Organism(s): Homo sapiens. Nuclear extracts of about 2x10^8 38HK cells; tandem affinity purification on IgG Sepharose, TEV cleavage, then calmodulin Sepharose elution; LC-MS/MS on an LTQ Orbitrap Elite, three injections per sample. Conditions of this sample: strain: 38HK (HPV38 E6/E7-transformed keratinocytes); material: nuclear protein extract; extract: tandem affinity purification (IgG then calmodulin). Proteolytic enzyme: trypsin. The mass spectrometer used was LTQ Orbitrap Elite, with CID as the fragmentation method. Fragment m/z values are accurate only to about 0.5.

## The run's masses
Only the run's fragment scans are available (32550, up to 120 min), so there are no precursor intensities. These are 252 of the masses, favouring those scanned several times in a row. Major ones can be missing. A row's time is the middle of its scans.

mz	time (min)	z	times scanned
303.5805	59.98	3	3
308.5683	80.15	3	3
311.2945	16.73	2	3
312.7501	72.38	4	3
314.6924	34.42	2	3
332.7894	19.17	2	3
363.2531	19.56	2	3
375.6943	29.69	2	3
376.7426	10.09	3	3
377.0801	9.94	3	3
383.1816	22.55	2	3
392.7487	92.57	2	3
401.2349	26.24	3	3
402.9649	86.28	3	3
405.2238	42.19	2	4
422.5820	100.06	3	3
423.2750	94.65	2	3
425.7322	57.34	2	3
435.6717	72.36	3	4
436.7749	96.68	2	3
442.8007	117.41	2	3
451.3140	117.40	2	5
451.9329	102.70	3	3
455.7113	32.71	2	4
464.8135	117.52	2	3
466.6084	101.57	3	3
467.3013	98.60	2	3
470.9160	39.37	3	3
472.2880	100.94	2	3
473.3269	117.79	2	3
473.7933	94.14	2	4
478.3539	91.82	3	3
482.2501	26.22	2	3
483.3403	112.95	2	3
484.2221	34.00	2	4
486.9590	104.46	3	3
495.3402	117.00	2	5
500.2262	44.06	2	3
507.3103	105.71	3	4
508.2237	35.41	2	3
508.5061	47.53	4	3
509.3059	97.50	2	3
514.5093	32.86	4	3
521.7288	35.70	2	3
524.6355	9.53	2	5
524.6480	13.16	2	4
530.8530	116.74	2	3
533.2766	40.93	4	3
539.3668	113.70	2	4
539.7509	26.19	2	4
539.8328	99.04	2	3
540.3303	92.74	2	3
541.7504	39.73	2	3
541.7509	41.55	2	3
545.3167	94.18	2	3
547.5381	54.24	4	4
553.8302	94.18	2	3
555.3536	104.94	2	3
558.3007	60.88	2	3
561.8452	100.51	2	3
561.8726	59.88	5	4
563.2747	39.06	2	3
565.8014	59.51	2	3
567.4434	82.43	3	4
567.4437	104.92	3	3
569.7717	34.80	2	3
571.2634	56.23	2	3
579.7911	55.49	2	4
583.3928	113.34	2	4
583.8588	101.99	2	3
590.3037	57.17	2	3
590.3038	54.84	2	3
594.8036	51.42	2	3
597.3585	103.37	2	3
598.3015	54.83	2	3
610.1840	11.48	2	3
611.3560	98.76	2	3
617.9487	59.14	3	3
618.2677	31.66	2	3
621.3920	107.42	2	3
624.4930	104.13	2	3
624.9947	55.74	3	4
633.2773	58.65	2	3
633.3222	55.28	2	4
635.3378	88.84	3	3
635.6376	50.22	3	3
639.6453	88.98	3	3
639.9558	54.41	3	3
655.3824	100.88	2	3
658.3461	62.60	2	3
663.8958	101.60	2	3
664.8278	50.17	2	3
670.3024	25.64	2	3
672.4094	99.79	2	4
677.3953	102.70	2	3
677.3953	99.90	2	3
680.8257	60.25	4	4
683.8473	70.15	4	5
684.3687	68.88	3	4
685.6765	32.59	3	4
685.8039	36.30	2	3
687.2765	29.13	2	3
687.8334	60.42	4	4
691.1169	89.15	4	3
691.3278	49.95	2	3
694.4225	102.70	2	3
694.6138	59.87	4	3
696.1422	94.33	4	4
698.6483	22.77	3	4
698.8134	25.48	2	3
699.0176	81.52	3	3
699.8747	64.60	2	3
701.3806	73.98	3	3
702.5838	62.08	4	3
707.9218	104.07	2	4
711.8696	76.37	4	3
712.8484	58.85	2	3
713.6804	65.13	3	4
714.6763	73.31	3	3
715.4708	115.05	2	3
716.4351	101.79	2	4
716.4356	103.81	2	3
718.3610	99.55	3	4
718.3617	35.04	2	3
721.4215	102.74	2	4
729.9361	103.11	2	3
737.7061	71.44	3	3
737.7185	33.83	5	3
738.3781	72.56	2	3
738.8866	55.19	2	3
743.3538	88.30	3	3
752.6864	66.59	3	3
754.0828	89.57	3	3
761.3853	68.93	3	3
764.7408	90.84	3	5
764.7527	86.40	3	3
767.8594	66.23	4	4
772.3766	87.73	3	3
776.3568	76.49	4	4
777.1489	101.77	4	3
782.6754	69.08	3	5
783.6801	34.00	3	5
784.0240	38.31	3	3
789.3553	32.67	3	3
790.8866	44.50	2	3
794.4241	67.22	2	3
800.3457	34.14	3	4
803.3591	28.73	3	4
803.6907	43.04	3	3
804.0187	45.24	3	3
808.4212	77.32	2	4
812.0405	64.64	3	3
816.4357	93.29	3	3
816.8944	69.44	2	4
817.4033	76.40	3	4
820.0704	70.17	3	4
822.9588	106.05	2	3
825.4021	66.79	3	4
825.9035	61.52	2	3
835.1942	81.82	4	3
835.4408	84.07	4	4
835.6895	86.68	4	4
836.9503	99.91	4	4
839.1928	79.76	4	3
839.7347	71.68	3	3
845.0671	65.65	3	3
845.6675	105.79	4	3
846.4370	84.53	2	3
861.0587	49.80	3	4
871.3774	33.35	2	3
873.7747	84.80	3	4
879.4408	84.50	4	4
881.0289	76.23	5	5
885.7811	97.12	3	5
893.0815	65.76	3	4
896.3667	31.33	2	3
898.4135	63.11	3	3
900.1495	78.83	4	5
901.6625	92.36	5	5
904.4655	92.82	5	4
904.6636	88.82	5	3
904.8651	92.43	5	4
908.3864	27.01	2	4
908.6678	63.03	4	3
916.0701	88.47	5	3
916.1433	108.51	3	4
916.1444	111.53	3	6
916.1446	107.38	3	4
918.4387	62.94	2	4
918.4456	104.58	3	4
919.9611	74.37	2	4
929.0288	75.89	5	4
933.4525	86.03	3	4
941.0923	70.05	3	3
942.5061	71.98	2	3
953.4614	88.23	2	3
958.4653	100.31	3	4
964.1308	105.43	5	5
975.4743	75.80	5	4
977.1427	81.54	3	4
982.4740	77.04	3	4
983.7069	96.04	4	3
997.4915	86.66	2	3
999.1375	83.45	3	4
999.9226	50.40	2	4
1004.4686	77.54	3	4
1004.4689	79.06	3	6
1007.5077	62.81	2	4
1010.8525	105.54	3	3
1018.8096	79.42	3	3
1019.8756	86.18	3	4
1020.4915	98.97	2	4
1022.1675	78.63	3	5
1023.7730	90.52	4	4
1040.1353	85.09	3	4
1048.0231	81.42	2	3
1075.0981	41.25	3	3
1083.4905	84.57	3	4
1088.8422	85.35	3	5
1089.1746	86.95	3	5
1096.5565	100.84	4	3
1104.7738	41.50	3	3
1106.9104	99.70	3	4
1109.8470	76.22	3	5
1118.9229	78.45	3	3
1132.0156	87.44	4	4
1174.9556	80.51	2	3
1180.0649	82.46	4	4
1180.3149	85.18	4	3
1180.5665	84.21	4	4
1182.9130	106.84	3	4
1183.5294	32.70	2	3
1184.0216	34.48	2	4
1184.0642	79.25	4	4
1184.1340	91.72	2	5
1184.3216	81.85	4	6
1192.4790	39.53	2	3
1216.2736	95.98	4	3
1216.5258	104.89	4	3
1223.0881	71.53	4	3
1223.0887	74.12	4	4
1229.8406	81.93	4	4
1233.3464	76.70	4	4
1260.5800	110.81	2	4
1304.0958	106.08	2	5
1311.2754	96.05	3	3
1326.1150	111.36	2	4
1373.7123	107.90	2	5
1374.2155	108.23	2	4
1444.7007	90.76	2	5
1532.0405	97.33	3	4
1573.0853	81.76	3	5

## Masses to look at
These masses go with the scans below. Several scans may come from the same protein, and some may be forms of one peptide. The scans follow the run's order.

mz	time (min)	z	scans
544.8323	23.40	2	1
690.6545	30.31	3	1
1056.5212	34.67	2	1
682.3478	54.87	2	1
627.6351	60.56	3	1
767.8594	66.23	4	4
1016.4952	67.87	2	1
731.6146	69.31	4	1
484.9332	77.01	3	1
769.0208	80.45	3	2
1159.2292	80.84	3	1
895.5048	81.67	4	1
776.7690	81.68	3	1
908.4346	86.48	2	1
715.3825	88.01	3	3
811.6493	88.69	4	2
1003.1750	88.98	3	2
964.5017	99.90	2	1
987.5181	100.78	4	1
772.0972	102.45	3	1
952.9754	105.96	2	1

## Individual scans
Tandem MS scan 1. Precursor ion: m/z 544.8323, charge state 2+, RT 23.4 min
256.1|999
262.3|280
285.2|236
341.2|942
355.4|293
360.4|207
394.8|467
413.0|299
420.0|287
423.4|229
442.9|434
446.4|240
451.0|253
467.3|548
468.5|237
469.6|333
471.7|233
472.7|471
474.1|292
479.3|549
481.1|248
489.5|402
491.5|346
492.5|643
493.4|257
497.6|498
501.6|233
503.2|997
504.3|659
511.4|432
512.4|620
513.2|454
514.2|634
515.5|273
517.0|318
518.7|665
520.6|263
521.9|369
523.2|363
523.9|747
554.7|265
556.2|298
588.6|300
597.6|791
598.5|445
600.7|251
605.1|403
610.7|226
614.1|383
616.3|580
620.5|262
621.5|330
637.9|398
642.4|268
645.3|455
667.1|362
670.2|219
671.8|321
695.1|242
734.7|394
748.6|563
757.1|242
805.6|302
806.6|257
Peptide: (cam)-LLAHQKPPK
Conf.: 70%
Annotated peaks: {"b3": 355.4, "y4": 469.6, "b4": 492.5, "b4 iso1": 493.4, "y5": 597.6, "b5": 620.5, "y6": 734.7, "b6": 748.6, "y7": 805.6}

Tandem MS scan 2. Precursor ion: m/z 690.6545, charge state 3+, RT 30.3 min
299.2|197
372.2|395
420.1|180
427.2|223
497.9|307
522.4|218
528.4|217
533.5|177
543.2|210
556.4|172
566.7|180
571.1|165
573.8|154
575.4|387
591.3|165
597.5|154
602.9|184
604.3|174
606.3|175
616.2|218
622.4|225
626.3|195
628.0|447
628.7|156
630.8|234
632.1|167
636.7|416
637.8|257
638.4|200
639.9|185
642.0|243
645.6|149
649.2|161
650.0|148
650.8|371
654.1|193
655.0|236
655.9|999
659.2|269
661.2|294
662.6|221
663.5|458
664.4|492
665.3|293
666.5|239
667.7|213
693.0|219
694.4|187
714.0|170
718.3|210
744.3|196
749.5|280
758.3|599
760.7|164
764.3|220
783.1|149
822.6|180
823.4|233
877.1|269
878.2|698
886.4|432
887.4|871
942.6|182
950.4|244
Peptide: (cam)-LQQQQRPEDAEDGAEGGGK
Conf.: 85%
Annotated peaks: {"b2": 299.2, "b3": 427.2, "b8^2": 533.5, "y7": 575.4, "y13^2": 616.2, "b10^2": 626.3, "y14^2": 694.4, "y15^2": 758.3, "y16^2": 822.6, "b15^2": 877.1, "y17^2": 886.4, "y18^2": 950.4}

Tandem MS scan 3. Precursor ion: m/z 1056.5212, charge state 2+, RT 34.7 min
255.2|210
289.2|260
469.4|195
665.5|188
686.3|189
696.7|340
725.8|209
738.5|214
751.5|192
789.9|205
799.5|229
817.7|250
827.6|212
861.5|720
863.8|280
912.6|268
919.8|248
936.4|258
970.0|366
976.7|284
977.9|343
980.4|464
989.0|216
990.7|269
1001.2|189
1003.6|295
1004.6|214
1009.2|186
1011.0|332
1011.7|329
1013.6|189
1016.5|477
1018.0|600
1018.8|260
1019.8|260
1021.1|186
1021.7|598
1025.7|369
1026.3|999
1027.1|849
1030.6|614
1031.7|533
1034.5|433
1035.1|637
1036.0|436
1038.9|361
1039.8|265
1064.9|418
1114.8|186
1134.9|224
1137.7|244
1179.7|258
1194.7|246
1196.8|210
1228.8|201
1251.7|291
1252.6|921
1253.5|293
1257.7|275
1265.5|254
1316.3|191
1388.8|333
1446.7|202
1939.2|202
Peptide: (cam)-RVLGQLHGGPSSC(cam)SATGTNR
Conf.: 30%
Annotated peaks: {"y2": 289.2, "a6": 696.7, "y15^2": 751.5, "b7": 861.5, "b18^2": 912.6, "y9-NH3": 936.4, "y11": 1137.7, "y12": 1194.7, "b12-H2O": 1228.8, "y13": 1251.7, "y14": 1388.8}

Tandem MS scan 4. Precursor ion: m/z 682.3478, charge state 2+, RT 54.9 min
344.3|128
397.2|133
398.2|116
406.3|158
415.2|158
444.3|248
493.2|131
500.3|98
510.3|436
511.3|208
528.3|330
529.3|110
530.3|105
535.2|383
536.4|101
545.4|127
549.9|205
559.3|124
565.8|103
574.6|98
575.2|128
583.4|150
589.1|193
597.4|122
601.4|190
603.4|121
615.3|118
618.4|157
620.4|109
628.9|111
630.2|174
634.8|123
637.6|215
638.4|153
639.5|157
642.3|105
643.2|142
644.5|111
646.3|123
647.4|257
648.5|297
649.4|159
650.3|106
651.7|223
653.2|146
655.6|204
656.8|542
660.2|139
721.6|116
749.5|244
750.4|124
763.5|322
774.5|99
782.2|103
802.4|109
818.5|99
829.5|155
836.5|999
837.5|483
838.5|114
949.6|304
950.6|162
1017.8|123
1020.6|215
Peptide: TGGQALSTLEC(cam)VK
Conf.: 99%
Annotated peaks: {"b4": 344.3, "b5-H2O": 397.2, "y3": 406.3, "b5": 415.2, "b6-H2O": 510.3, "b6": 528.3, "b6 iso1": 529.3, "y4": 535.2, "y4 iso1": 536.4, "b7-H2O": 597.4, "y11^2": 603.4, "b7": 615.3, "y5": 648.5, "y5 iso1": 649.4, "y6": 749.5, "y6 iso1": 750.4, "y7-H2O": 818.5, "b9": 829.5, "y7": 836.5, "y7 iso1": 837.5, "y8": 949.6, "y8 iso1": 950.6, "y9": 1020.6}

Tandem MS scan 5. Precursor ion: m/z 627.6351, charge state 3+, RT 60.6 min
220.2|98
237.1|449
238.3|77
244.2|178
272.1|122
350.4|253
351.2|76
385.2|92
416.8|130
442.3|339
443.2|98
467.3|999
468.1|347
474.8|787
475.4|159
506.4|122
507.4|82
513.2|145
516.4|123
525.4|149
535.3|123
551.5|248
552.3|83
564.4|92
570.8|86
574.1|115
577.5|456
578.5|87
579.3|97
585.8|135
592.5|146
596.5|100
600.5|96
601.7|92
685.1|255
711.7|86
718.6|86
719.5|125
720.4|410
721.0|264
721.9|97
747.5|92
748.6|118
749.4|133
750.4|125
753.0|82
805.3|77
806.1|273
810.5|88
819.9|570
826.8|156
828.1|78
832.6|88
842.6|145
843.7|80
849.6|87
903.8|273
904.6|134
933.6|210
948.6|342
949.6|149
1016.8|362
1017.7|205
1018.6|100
Peptide: (cam)-GQDHC(cam)GIESEVVAGIPR
Conf.: 30%
Annotated peaks: {"y2": 272.1, "y3": 385.2, "y4": 442.3, "y4 iso1": 443.2, "y5": 513.2, "b10^2 or y11^2": 585.8, "b12^2 or y13-H2O^2": 685.1, "b13^2": 720.4, "b15^2": 805.3, "y15^2": 819.9}

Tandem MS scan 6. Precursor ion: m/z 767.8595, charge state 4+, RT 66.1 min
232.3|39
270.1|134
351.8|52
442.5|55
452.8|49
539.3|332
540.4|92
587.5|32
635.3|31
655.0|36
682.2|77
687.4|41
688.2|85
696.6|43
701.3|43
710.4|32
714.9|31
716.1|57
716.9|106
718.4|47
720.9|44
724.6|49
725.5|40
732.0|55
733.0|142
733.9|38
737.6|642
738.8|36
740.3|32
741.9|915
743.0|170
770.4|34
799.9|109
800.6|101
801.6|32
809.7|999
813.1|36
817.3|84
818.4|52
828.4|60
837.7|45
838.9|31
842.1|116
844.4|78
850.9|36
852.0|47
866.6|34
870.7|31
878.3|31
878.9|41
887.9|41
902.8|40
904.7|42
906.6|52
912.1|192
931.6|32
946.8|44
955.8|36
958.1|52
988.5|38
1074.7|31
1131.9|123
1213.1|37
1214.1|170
Peptide: (cam)-SGDAAIVDM(ox)VPGKPMC(cam)VESFSDYPPLGR
Conf.: 15%
Not ruled out: SGDAAIVDM(ox)VPGKPM(cam)C(cam)VESFSDYPPLGR [10%]; SGDAAIVDM(ox)VPGK(cam)PMC(cam)VESFSDYPPLGR [5%]
The site of the modification is ambiguous.
Annotated peaks (best match): {"y2": 232.3, "y5^2": 270.1, "y4": 442.5, "y5": 539.3, "y5 iso1": 540.4, "y7": 817.3, "y7 iso1": 818.4, "b16^2": 852.0}

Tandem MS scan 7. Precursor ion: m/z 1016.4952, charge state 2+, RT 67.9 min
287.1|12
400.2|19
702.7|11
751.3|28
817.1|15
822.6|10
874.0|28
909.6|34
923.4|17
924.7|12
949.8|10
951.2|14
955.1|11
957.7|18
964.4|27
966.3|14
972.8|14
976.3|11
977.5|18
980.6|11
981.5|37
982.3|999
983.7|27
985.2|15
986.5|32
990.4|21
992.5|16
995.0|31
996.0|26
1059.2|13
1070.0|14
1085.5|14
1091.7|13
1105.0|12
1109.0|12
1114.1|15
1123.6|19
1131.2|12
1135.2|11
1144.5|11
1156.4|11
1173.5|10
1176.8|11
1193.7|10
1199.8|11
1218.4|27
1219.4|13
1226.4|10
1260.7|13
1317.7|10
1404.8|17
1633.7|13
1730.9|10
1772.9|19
Peptide: (carb)-GSVILDSGHLSTASSSDDLK
Conf.: 40%
Annotated peaks: {"y7": 751.3, "b9": 909.6}

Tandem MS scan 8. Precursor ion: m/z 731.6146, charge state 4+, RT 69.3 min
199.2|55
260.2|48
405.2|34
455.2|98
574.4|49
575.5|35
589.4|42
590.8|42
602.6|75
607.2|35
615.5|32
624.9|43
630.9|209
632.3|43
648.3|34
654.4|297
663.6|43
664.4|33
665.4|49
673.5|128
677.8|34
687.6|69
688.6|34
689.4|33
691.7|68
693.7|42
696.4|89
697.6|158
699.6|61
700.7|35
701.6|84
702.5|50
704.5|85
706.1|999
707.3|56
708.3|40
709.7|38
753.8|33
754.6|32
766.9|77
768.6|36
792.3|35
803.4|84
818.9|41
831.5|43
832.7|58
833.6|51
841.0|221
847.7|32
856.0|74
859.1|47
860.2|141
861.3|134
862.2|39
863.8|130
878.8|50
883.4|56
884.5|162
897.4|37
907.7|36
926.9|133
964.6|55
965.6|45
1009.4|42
Peptide: AEHHGLAGHLAEALAGQGPAAGLEM(ox)LEEK
Conf.: 90%
Annotated peaks: {"y3": 405.2, "y12^2": 630.9, "b21^3": 654.4, "y5": 665.4, "b14^2": 704.5, "y8": 964.6}

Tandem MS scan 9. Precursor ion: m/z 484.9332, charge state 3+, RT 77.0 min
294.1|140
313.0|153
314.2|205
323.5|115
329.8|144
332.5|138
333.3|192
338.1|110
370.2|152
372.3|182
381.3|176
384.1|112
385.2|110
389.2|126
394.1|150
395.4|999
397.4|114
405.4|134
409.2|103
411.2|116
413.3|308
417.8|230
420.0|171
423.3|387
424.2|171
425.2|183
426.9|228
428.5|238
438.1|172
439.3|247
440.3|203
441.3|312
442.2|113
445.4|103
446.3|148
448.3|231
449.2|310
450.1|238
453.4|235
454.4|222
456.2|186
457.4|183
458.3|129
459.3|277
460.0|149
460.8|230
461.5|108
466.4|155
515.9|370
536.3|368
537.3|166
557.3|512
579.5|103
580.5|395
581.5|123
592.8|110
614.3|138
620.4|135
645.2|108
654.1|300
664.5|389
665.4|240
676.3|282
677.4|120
Peptide: RDFLSGIQIEFK
Conf.: 99%
Annotated peaks: {"y2": 294.1, "y6^2": 389.2, "b7^2": 395.4, "y7^2": 417.8, "y3": 423.3, "b8^2": 459.3, "y8^2": 461.5, "b9^2": 515.9, "y4": 536.3, "y4 iso1": 537.3, "b10^2": 580.5, "b11^2": 654.1, "y5": 664.5, "b6": 676.3, "b6 iso1": 677.4}

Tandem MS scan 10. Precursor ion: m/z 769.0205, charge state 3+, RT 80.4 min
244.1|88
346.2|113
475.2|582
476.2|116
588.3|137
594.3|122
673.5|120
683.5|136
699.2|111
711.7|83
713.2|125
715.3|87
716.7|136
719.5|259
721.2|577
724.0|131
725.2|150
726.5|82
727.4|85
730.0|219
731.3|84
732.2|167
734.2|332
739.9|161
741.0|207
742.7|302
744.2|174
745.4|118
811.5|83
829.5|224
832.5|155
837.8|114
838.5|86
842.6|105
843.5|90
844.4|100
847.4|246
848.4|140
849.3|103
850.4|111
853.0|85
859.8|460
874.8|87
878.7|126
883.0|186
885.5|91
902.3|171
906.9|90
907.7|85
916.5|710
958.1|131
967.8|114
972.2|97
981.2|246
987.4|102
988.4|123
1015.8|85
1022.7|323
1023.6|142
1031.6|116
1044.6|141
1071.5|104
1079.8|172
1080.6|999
Peptide: DQEEELDEQAGTIQMLEQAK
Conf.: 99%
Annotated peaks: {"b2": 244.1, "y3": 346.2, "y4": 475.2, "y4 iso1": 476.2, "y5": 588.3, "b10^2": 594.3, "b12^2": 673.5, "y6": 719.5, "b13-H2O^2": 721.2, "y13^2": 724.0, "b13^2": 730.0, "b6": 744.2, "y15^2": 837.8, "y7": 847.4, "y7 iso1": 848.4, "b15^2": 859.8, "b8": 988.4, "y18-H2O^2": 1022.7, "y18^2": 1031.6, "b18^2 or y9-NH3": 1044.6}

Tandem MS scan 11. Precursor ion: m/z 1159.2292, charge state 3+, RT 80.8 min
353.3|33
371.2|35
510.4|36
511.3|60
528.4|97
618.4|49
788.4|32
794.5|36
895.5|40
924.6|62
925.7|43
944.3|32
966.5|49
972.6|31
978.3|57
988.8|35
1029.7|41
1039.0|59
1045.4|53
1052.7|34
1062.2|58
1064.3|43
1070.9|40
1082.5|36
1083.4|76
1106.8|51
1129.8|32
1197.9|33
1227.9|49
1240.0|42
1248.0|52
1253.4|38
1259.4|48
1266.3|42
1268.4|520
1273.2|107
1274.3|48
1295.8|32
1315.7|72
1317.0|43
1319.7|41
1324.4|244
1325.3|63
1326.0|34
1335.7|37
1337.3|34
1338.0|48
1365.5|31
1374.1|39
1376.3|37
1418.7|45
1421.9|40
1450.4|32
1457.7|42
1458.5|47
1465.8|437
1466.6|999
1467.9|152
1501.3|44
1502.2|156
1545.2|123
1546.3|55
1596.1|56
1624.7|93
Peptide: QTGTSAPSVIGSNLSTSVGHSGIWSFEGIGGNQDK
Conf.: 90%
Annotated peaks: {"b4-NH3": 371.2, "b6-H2O": 528.4, "y6": 618.4, "y8": 788.4, "y26^2": 1324.4, "b30^2": 1458.5, "y29^2": 1465.8, "y30^2": 1501.3, "y31^2": 1545.2}

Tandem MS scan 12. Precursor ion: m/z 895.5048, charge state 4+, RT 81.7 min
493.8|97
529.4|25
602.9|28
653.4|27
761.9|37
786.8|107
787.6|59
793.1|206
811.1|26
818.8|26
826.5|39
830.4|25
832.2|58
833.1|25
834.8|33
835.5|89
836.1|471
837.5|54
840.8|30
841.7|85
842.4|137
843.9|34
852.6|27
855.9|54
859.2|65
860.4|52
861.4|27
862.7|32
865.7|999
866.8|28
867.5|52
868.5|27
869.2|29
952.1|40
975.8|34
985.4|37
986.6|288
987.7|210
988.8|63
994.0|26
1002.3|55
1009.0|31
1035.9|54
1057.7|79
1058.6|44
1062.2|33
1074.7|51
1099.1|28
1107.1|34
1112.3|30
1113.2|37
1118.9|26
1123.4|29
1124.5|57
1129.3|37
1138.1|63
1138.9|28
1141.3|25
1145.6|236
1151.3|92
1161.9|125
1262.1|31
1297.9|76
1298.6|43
Peptide: no reliable match

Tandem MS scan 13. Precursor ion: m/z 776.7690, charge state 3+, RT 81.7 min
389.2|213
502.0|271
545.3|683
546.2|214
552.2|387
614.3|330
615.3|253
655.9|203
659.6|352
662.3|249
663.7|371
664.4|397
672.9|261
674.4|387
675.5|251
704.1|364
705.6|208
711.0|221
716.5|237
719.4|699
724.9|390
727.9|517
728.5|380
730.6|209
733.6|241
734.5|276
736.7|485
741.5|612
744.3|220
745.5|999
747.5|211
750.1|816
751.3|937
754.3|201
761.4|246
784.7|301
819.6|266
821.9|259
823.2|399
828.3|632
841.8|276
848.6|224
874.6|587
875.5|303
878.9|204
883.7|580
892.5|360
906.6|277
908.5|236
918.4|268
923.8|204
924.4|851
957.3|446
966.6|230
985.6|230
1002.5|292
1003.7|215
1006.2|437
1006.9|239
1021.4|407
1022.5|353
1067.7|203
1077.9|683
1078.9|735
Peptide: (cam)-LFTTVRPLIEVQLSEEQIR
Conf.: 65%
Annotated peaks: {"y8^2": 502.0, "y4": 545.3, "y4 iso1": 546.2, "b10^2": 614.3, "y5": 674.4, "b12^2": 727.9, "y6-NH3": 744.3, "y6": 761.4, "b13^2": 784.7, "b14^2": 828.3, "y7": 874.6, "y7 iso1": 875.5, "b15^2": 892.5, "b16^2": 957.3, "b8": 985.6, "y8": 1002.5, "y8 iso1": 1003.7, "y17^2": 1006.2, "b17^2": 1021.4, "b18^2": 1077.9}

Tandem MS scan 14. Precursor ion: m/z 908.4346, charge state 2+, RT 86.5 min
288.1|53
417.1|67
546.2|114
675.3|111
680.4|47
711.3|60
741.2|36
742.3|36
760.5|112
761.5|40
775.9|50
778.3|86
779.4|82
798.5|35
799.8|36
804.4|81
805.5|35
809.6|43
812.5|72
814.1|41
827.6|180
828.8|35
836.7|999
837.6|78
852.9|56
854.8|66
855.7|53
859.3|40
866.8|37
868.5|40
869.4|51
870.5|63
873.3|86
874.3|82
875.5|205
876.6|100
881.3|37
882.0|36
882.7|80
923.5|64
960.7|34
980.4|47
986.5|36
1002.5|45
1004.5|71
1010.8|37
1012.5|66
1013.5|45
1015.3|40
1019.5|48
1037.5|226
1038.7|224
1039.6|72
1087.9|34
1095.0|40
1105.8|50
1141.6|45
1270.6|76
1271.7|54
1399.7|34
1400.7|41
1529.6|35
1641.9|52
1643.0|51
Peptide: NGDLLPTTEEAEELER
Conf.: 90%
Annotated peaks: {"y3": 417.1, "y4": 546.2, "y5": 675.3, "b7": 711.3, "b8": 812.5, "y7": 875.5, "y7 iso1": 876.6, "b9-H2O": 923.5, "y8-H2O": 986.5, "y8": 1004.5, "b11": 1141.6, "b12": 1270.6, "b12 iso1": 1271.7, "b15": 1641.9, "b15 iso1": 1643.0}

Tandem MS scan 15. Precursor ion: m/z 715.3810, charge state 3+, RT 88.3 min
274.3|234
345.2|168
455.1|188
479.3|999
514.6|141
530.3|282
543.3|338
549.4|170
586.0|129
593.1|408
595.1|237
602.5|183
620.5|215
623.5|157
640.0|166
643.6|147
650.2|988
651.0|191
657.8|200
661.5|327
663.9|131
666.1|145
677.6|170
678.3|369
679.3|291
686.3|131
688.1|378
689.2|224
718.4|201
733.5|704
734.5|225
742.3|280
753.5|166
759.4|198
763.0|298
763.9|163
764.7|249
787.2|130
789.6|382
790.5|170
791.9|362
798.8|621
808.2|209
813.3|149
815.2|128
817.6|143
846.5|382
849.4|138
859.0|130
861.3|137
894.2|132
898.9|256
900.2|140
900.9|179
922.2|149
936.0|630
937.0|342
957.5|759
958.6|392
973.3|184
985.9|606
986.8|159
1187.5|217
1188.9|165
Peptide: SNFSLAILNVGAPAAGMNAAVR
Conf.: 99%
Annotated peaks: {"y2": 274.3, "y3": 345.2, "y10^2": 479.3, "y5": 530.3, "y12^2": 543.3, "b5": 549.4, "y13^2": 593.1, "b6": 620.5, "y14^2": 650.2, "y6": 661.5, "b14^2": 678.3, "y7": 718.4, "b7": 733.5, "b7 iso1": 734.5, "b16^2": 742.3, "y16^2": 763.0, "y8": 789.6, "y8 iso1": 790.5, "y17^2": 798.8, "b17^2": 808.2, "b8": 846.5, "y19^2": 898.9, "b19^2": 900.9, "b20^2": 936.0, "y10": 957.5, "y10 iso1": 958.6, "b21^2": 985.9, "b12": 1187.5}

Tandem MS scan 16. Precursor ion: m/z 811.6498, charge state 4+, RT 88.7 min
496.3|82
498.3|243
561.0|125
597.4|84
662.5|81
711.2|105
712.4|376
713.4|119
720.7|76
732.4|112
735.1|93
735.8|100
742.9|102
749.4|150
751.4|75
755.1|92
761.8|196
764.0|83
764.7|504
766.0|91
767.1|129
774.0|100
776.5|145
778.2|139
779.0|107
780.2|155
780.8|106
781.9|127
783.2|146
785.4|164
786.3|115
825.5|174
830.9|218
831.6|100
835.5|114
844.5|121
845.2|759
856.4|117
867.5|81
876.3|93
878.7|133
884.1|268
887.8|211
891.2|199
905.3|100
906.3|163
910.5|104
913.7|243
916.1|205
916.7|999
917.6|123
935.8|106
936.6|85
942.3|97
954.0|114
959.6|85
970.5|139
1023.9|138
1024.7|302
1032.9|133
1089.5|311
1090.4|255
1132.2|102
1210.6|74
Peptide: RVSSSS(ph)ELDLPSGDHC(cam)EAGLLQLDVPLLR
Conf.: 15%
Not ruled out: RVSSS(ph)SELDLPSGDHC(cam)EAGLLQLDVPLLR [10%]; RVS(ph)SSSELDLPSGDHC(cam)EAGLLQLDVPLLR [10%]; RVSS(ph)SSELDLPSGDHC(cam)EAGLLQLDVPLLR [10%]
The site of the modification is ambiguous.
Annotated peaks (best match): {"y4": 498.3, "y5": 597.4, "y6": 712.4, "y6 iso1": 713.4, "b20-H2O^3": 720.7, "b21^3": 764.7, "y7": 825.5, "y15^2": 867.5, "b19^2": 1032.9, "b20^2": 1089.5}

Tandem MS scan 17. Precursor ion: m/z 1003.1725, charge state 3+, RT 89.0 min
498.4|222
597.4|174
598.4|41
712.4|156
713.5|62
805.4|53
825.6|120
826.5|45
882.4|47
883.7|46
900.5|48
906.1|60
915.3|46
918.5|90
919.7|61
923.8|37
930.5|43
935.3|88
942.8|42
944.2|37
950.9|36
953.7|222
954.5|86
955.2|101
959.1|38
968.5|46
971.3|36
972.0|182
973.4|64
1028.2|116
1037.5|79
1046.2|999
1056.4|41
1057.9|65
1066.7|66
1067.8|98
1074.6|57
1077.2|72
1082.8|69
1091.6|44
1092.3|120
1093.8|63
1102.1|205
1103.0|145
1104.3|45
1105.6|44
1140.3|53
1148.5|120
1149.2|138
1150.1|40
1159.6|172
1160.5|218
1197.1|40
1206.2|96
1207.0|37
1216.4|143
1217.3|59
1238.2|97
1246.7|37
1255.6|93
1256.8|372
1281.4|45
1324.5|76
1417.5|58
Peptide: VSSSSELDLPSGDHC(cam)EAGLLQLDVPLLR
Conf.: 99%
Annotated peaks: {"y4": 498.4, "y5": 597.4, "y5 iso1": 598.4, "y6": 712.4, "y6 iso1": 713.5, "b8": 805.4, "y7": 825.6, "y7 iso1": 826.5, "b9-H2O": 900.5, "b9": 918.5, "b9 iso1": 919.7, "y8": 953.7, "y8 iso1": 954.5, "b20^2": 1028.2, "y9": 1066.7, "a11": 1074.6, "b21^2": 1092.3, "y20^2": 1102.1, "b22^2": 1148.5, "b12 or y21^2": 1159.6, "b23^2": 1206.2, "y22^2": 1216.4, "b24^2": 1255.6, "y24^2": 1324.5, "b27^2": 1417.5}

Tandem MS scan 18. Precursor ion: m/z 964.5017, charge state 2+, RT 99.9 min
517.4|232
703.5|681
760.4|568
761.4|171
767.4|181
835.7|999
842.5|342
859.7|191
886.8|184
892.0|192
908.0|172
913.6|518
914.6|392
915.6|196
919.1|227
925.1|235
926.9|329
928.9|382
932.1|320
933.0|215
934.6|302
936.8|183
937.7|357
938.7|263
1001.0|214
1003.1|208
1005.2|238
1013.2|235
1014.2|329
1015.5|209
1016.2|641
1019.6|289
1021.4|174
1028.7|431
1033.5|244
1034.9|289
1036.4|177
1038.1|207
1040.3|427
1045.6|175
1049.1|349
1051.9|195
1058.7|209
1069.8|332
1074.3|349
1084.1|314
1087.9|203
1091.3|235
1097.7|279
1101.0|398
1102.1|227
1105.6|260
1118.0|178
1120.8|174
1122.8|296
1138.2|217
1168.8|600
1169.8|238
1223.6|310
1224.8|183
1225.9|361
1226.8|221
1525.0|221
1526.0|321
Peptide: (carb)-LSVEEAVAAGVVGGEIQEK
Conf.: 40%
Annotated peaks: {"y4": 517.4, "y6": 703.5, "y7": 760.4, "y7 iso1": 761.4, "b8": 842.5, "y8": 859.7, "y18^2": 886.8, "b9": 913.6, "y10": 1015.5, "b11": 1069.8, "b12": 1168.8, "b12 iso1": 1169.8, "b13": 1225.9, "b13 iso1": 1226.8, "b16": 1525.0}

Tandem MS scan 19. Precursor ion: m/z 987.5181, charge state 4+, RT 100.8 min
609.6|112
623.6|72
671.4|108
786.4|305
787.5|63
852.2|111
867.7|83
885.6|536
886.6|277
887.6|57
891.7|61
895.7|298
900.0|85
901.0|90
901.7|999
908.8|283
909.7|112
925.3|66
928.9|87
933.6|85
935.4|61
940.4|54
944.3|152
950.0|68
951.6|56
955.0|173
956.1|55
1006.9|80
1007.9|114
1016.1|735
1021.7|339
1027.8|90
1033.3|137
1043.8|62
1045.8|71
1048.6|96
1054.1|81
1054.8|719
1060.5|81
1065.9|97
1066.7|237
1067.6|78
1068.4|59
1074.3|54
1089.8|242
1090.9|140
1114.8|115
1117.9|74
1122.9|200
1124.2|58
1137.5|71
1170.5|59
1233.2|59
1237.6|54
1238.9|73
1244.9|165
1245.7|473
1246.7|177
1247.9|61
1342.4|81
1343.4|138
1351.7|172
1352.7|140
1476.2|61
Peptide: SFFQAATEHLLPMGTALPLLEAQAATHTLVDPITGQR at M+1
Conf.: 55%
Not ruled out: SFFQAATEHLLPMGTALPLLEAQ(deam)AATHTLVDPITGQR [10%]
Annotated peaks (best match): {"b11^2": 623.6, "y6": 671.4, "y7": 786.4, "y7 iso1": 787.5, "b16^2": 852.2, "y8": 885.6, "y8 iso1": 886.6, "b17^2": 908.8, "y21^2 or y32^3": 1122.9, "b11": 1245.7, "b11 iso1": 1246.7, "y26^2": 1351.7}

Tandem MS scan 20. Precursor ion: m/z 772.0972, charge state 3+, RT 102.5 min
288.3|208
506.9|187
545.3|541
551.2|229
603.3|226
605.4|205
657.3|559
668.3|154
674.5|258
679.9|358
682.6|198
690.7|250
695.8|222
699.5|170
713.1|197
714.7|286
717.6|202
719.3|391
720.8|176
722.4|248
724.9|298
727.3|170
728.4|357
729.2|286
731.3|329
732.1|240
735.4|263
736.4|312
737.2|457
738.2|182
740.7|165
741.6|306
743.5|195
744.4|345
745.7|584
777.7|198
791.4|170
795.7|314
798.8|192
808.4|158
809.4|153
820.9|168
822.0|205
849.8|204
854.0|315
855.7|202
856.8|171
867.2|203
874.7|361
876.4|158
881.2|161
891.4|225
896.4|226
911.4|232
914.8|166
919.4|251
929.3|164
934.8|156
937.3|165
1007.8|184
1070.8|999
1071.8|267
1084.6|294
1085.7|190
Peptide: (carb)-LFTTVRPLIEVQLSEEQIR
Conf.: 80%
Annotated peaks: {"y2": 288.3, "y4": 545.3, "y9^2": 551.2, "b5": 605.4, "b11^2": 657.3, "y5": 674.5, "b6-H2O or y6-H2O": 743.5, "y13^2 or b13^2": 777.7, "b14^2": 820.9, "y14^2": 855.7, "y7": 874.7, "b18^2": 1070.8, "b9": 1084.6, "b9 iso1": 1085.7}

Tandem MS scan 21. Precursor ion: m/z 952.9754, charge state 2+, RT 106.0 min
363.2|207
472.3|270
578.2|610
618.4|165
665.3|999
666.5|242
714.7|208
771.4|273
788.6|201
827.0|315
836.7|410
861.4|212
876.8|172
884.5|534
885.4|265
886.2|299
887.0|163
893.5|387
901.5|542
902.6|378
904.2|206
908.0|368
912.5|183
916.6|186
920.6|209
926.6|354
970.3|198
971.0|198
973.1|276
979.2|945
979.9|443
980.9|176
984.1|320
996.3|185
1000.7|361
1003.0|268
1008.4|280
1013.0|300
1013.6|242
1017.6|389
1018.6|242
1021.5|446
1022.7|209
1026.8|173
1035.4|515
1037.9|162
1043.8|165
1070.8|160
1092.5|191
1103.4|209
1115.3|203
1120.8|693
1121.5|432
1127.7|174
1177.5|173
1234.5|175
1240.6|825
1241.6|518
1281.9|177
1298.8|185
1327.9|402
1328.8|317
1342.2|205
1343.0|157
Peptide: (carb)-VVSLEAELQDISSQESK
Conf.: 90%
Annotated peaks: {"y3": 363.2, "y5": 578.2, "y6": 665.3, "y6 iso1": 666.5, "b7": 771.4, "b8": 884.5, "b8 iso1": 885.4, "y8": 893.5, "y9": 1021.5, "b10": 1127.7, "b11": 1240.6, "b11 iso1": 1241.6}

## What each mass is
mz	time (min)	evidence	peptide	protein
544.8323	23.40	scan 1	(cam)-LLAHQKPPK (uncertain)	PFKL, if the peptide is right
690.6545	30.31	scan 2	(cam)-LQQQQRPEDAEDGAEGGGK	NSUN2
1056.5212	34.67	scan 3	(cam)-RVLGQLHGGPSSC(cam)SATGTNR (only a guess)	Protease 1 (P15636) of Achromobacter lyticus, a contaminant, if the peptide is right
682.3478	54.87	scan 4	TGGQALSTLEC(cam)VK	EPPK1
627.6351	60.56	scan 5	(cam)-GQDHC(cam)GIESEVVAGIPR (only a guess)	CTSB, if the peptide is right
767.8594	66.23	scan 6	(cam)-SGDAAIVDM(ox)VPGKPMC(cam)VESFSDYPPLGR (only a guess)	EEF1A1 (or a close relative), if the peptide is right
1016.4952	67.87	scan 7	(carb)-GSVILDSGHLSTASSSDDLK (only a guess)	MYO18A, if the peptide is right
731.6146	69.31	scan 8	AEHHGLAGHLAEALAGQGPAAGLEM(ox)LEEK	KLC3
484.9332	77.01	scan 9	RDFLSGIQIEFK	VPS13C
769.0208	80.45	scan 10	DQEEELDEQAGTIQMLEQAK	MYO18A
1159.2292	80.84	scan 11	QTGTSAPSVIGSNLSTSVGHSGIWSFEGIGGNQDK	ANKRD17
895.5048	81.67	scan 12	unassigned	-
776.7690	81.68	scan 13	(cam)-LFTTVRPLIEVQLSEEQIR (uncertain)	MYO18A, if the peptide is right
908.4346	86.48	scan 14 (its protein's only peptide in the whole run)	NGDLLPTTEEAEELER	INO80D (rests on one peptide)
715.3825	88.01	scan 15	SNFSLAILNVGAPAAGMNAAVR	PFKL
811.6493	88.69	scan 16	RVSSSS(ph)ELDLPSGDHC(cam)EAGLLQLDVPLLR (only a guess)	MYO18A, if the peptide is right
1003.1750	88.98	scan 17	VSSSSELDLPSGDHC(cam)EAGLLQLDVPLLR	MYO18A
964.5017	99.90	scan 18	(carb)-LSVEEAVAAGVVGGEIQEK (only a guess)	EPPK1, if the peptide is right
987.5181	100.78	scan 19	SFFQAATEHLLPMGTALPLLEAQAATHTLVDPITGQR at M+1 (uncertain)	EPPK1, if the peptide is right
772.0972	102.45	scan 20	(carb)-LFTTVRPLIEVQLSEEQIR (uncertain)	MYO18A, if the peptide is right
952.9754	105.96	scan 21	(carb)-VVSLEAELQDISSQESK	MYO18A

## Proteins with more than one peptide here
- Scans 10, 17 and 21: 3 peptides of Unconventional myosin-XVIIIa (MYO18A, Q92614). These scans cover residues 1066-1093, 1516-1532 and 1553-1572 of its 2054 residues. Scans 7, 13, 16 and 20 may belong here too.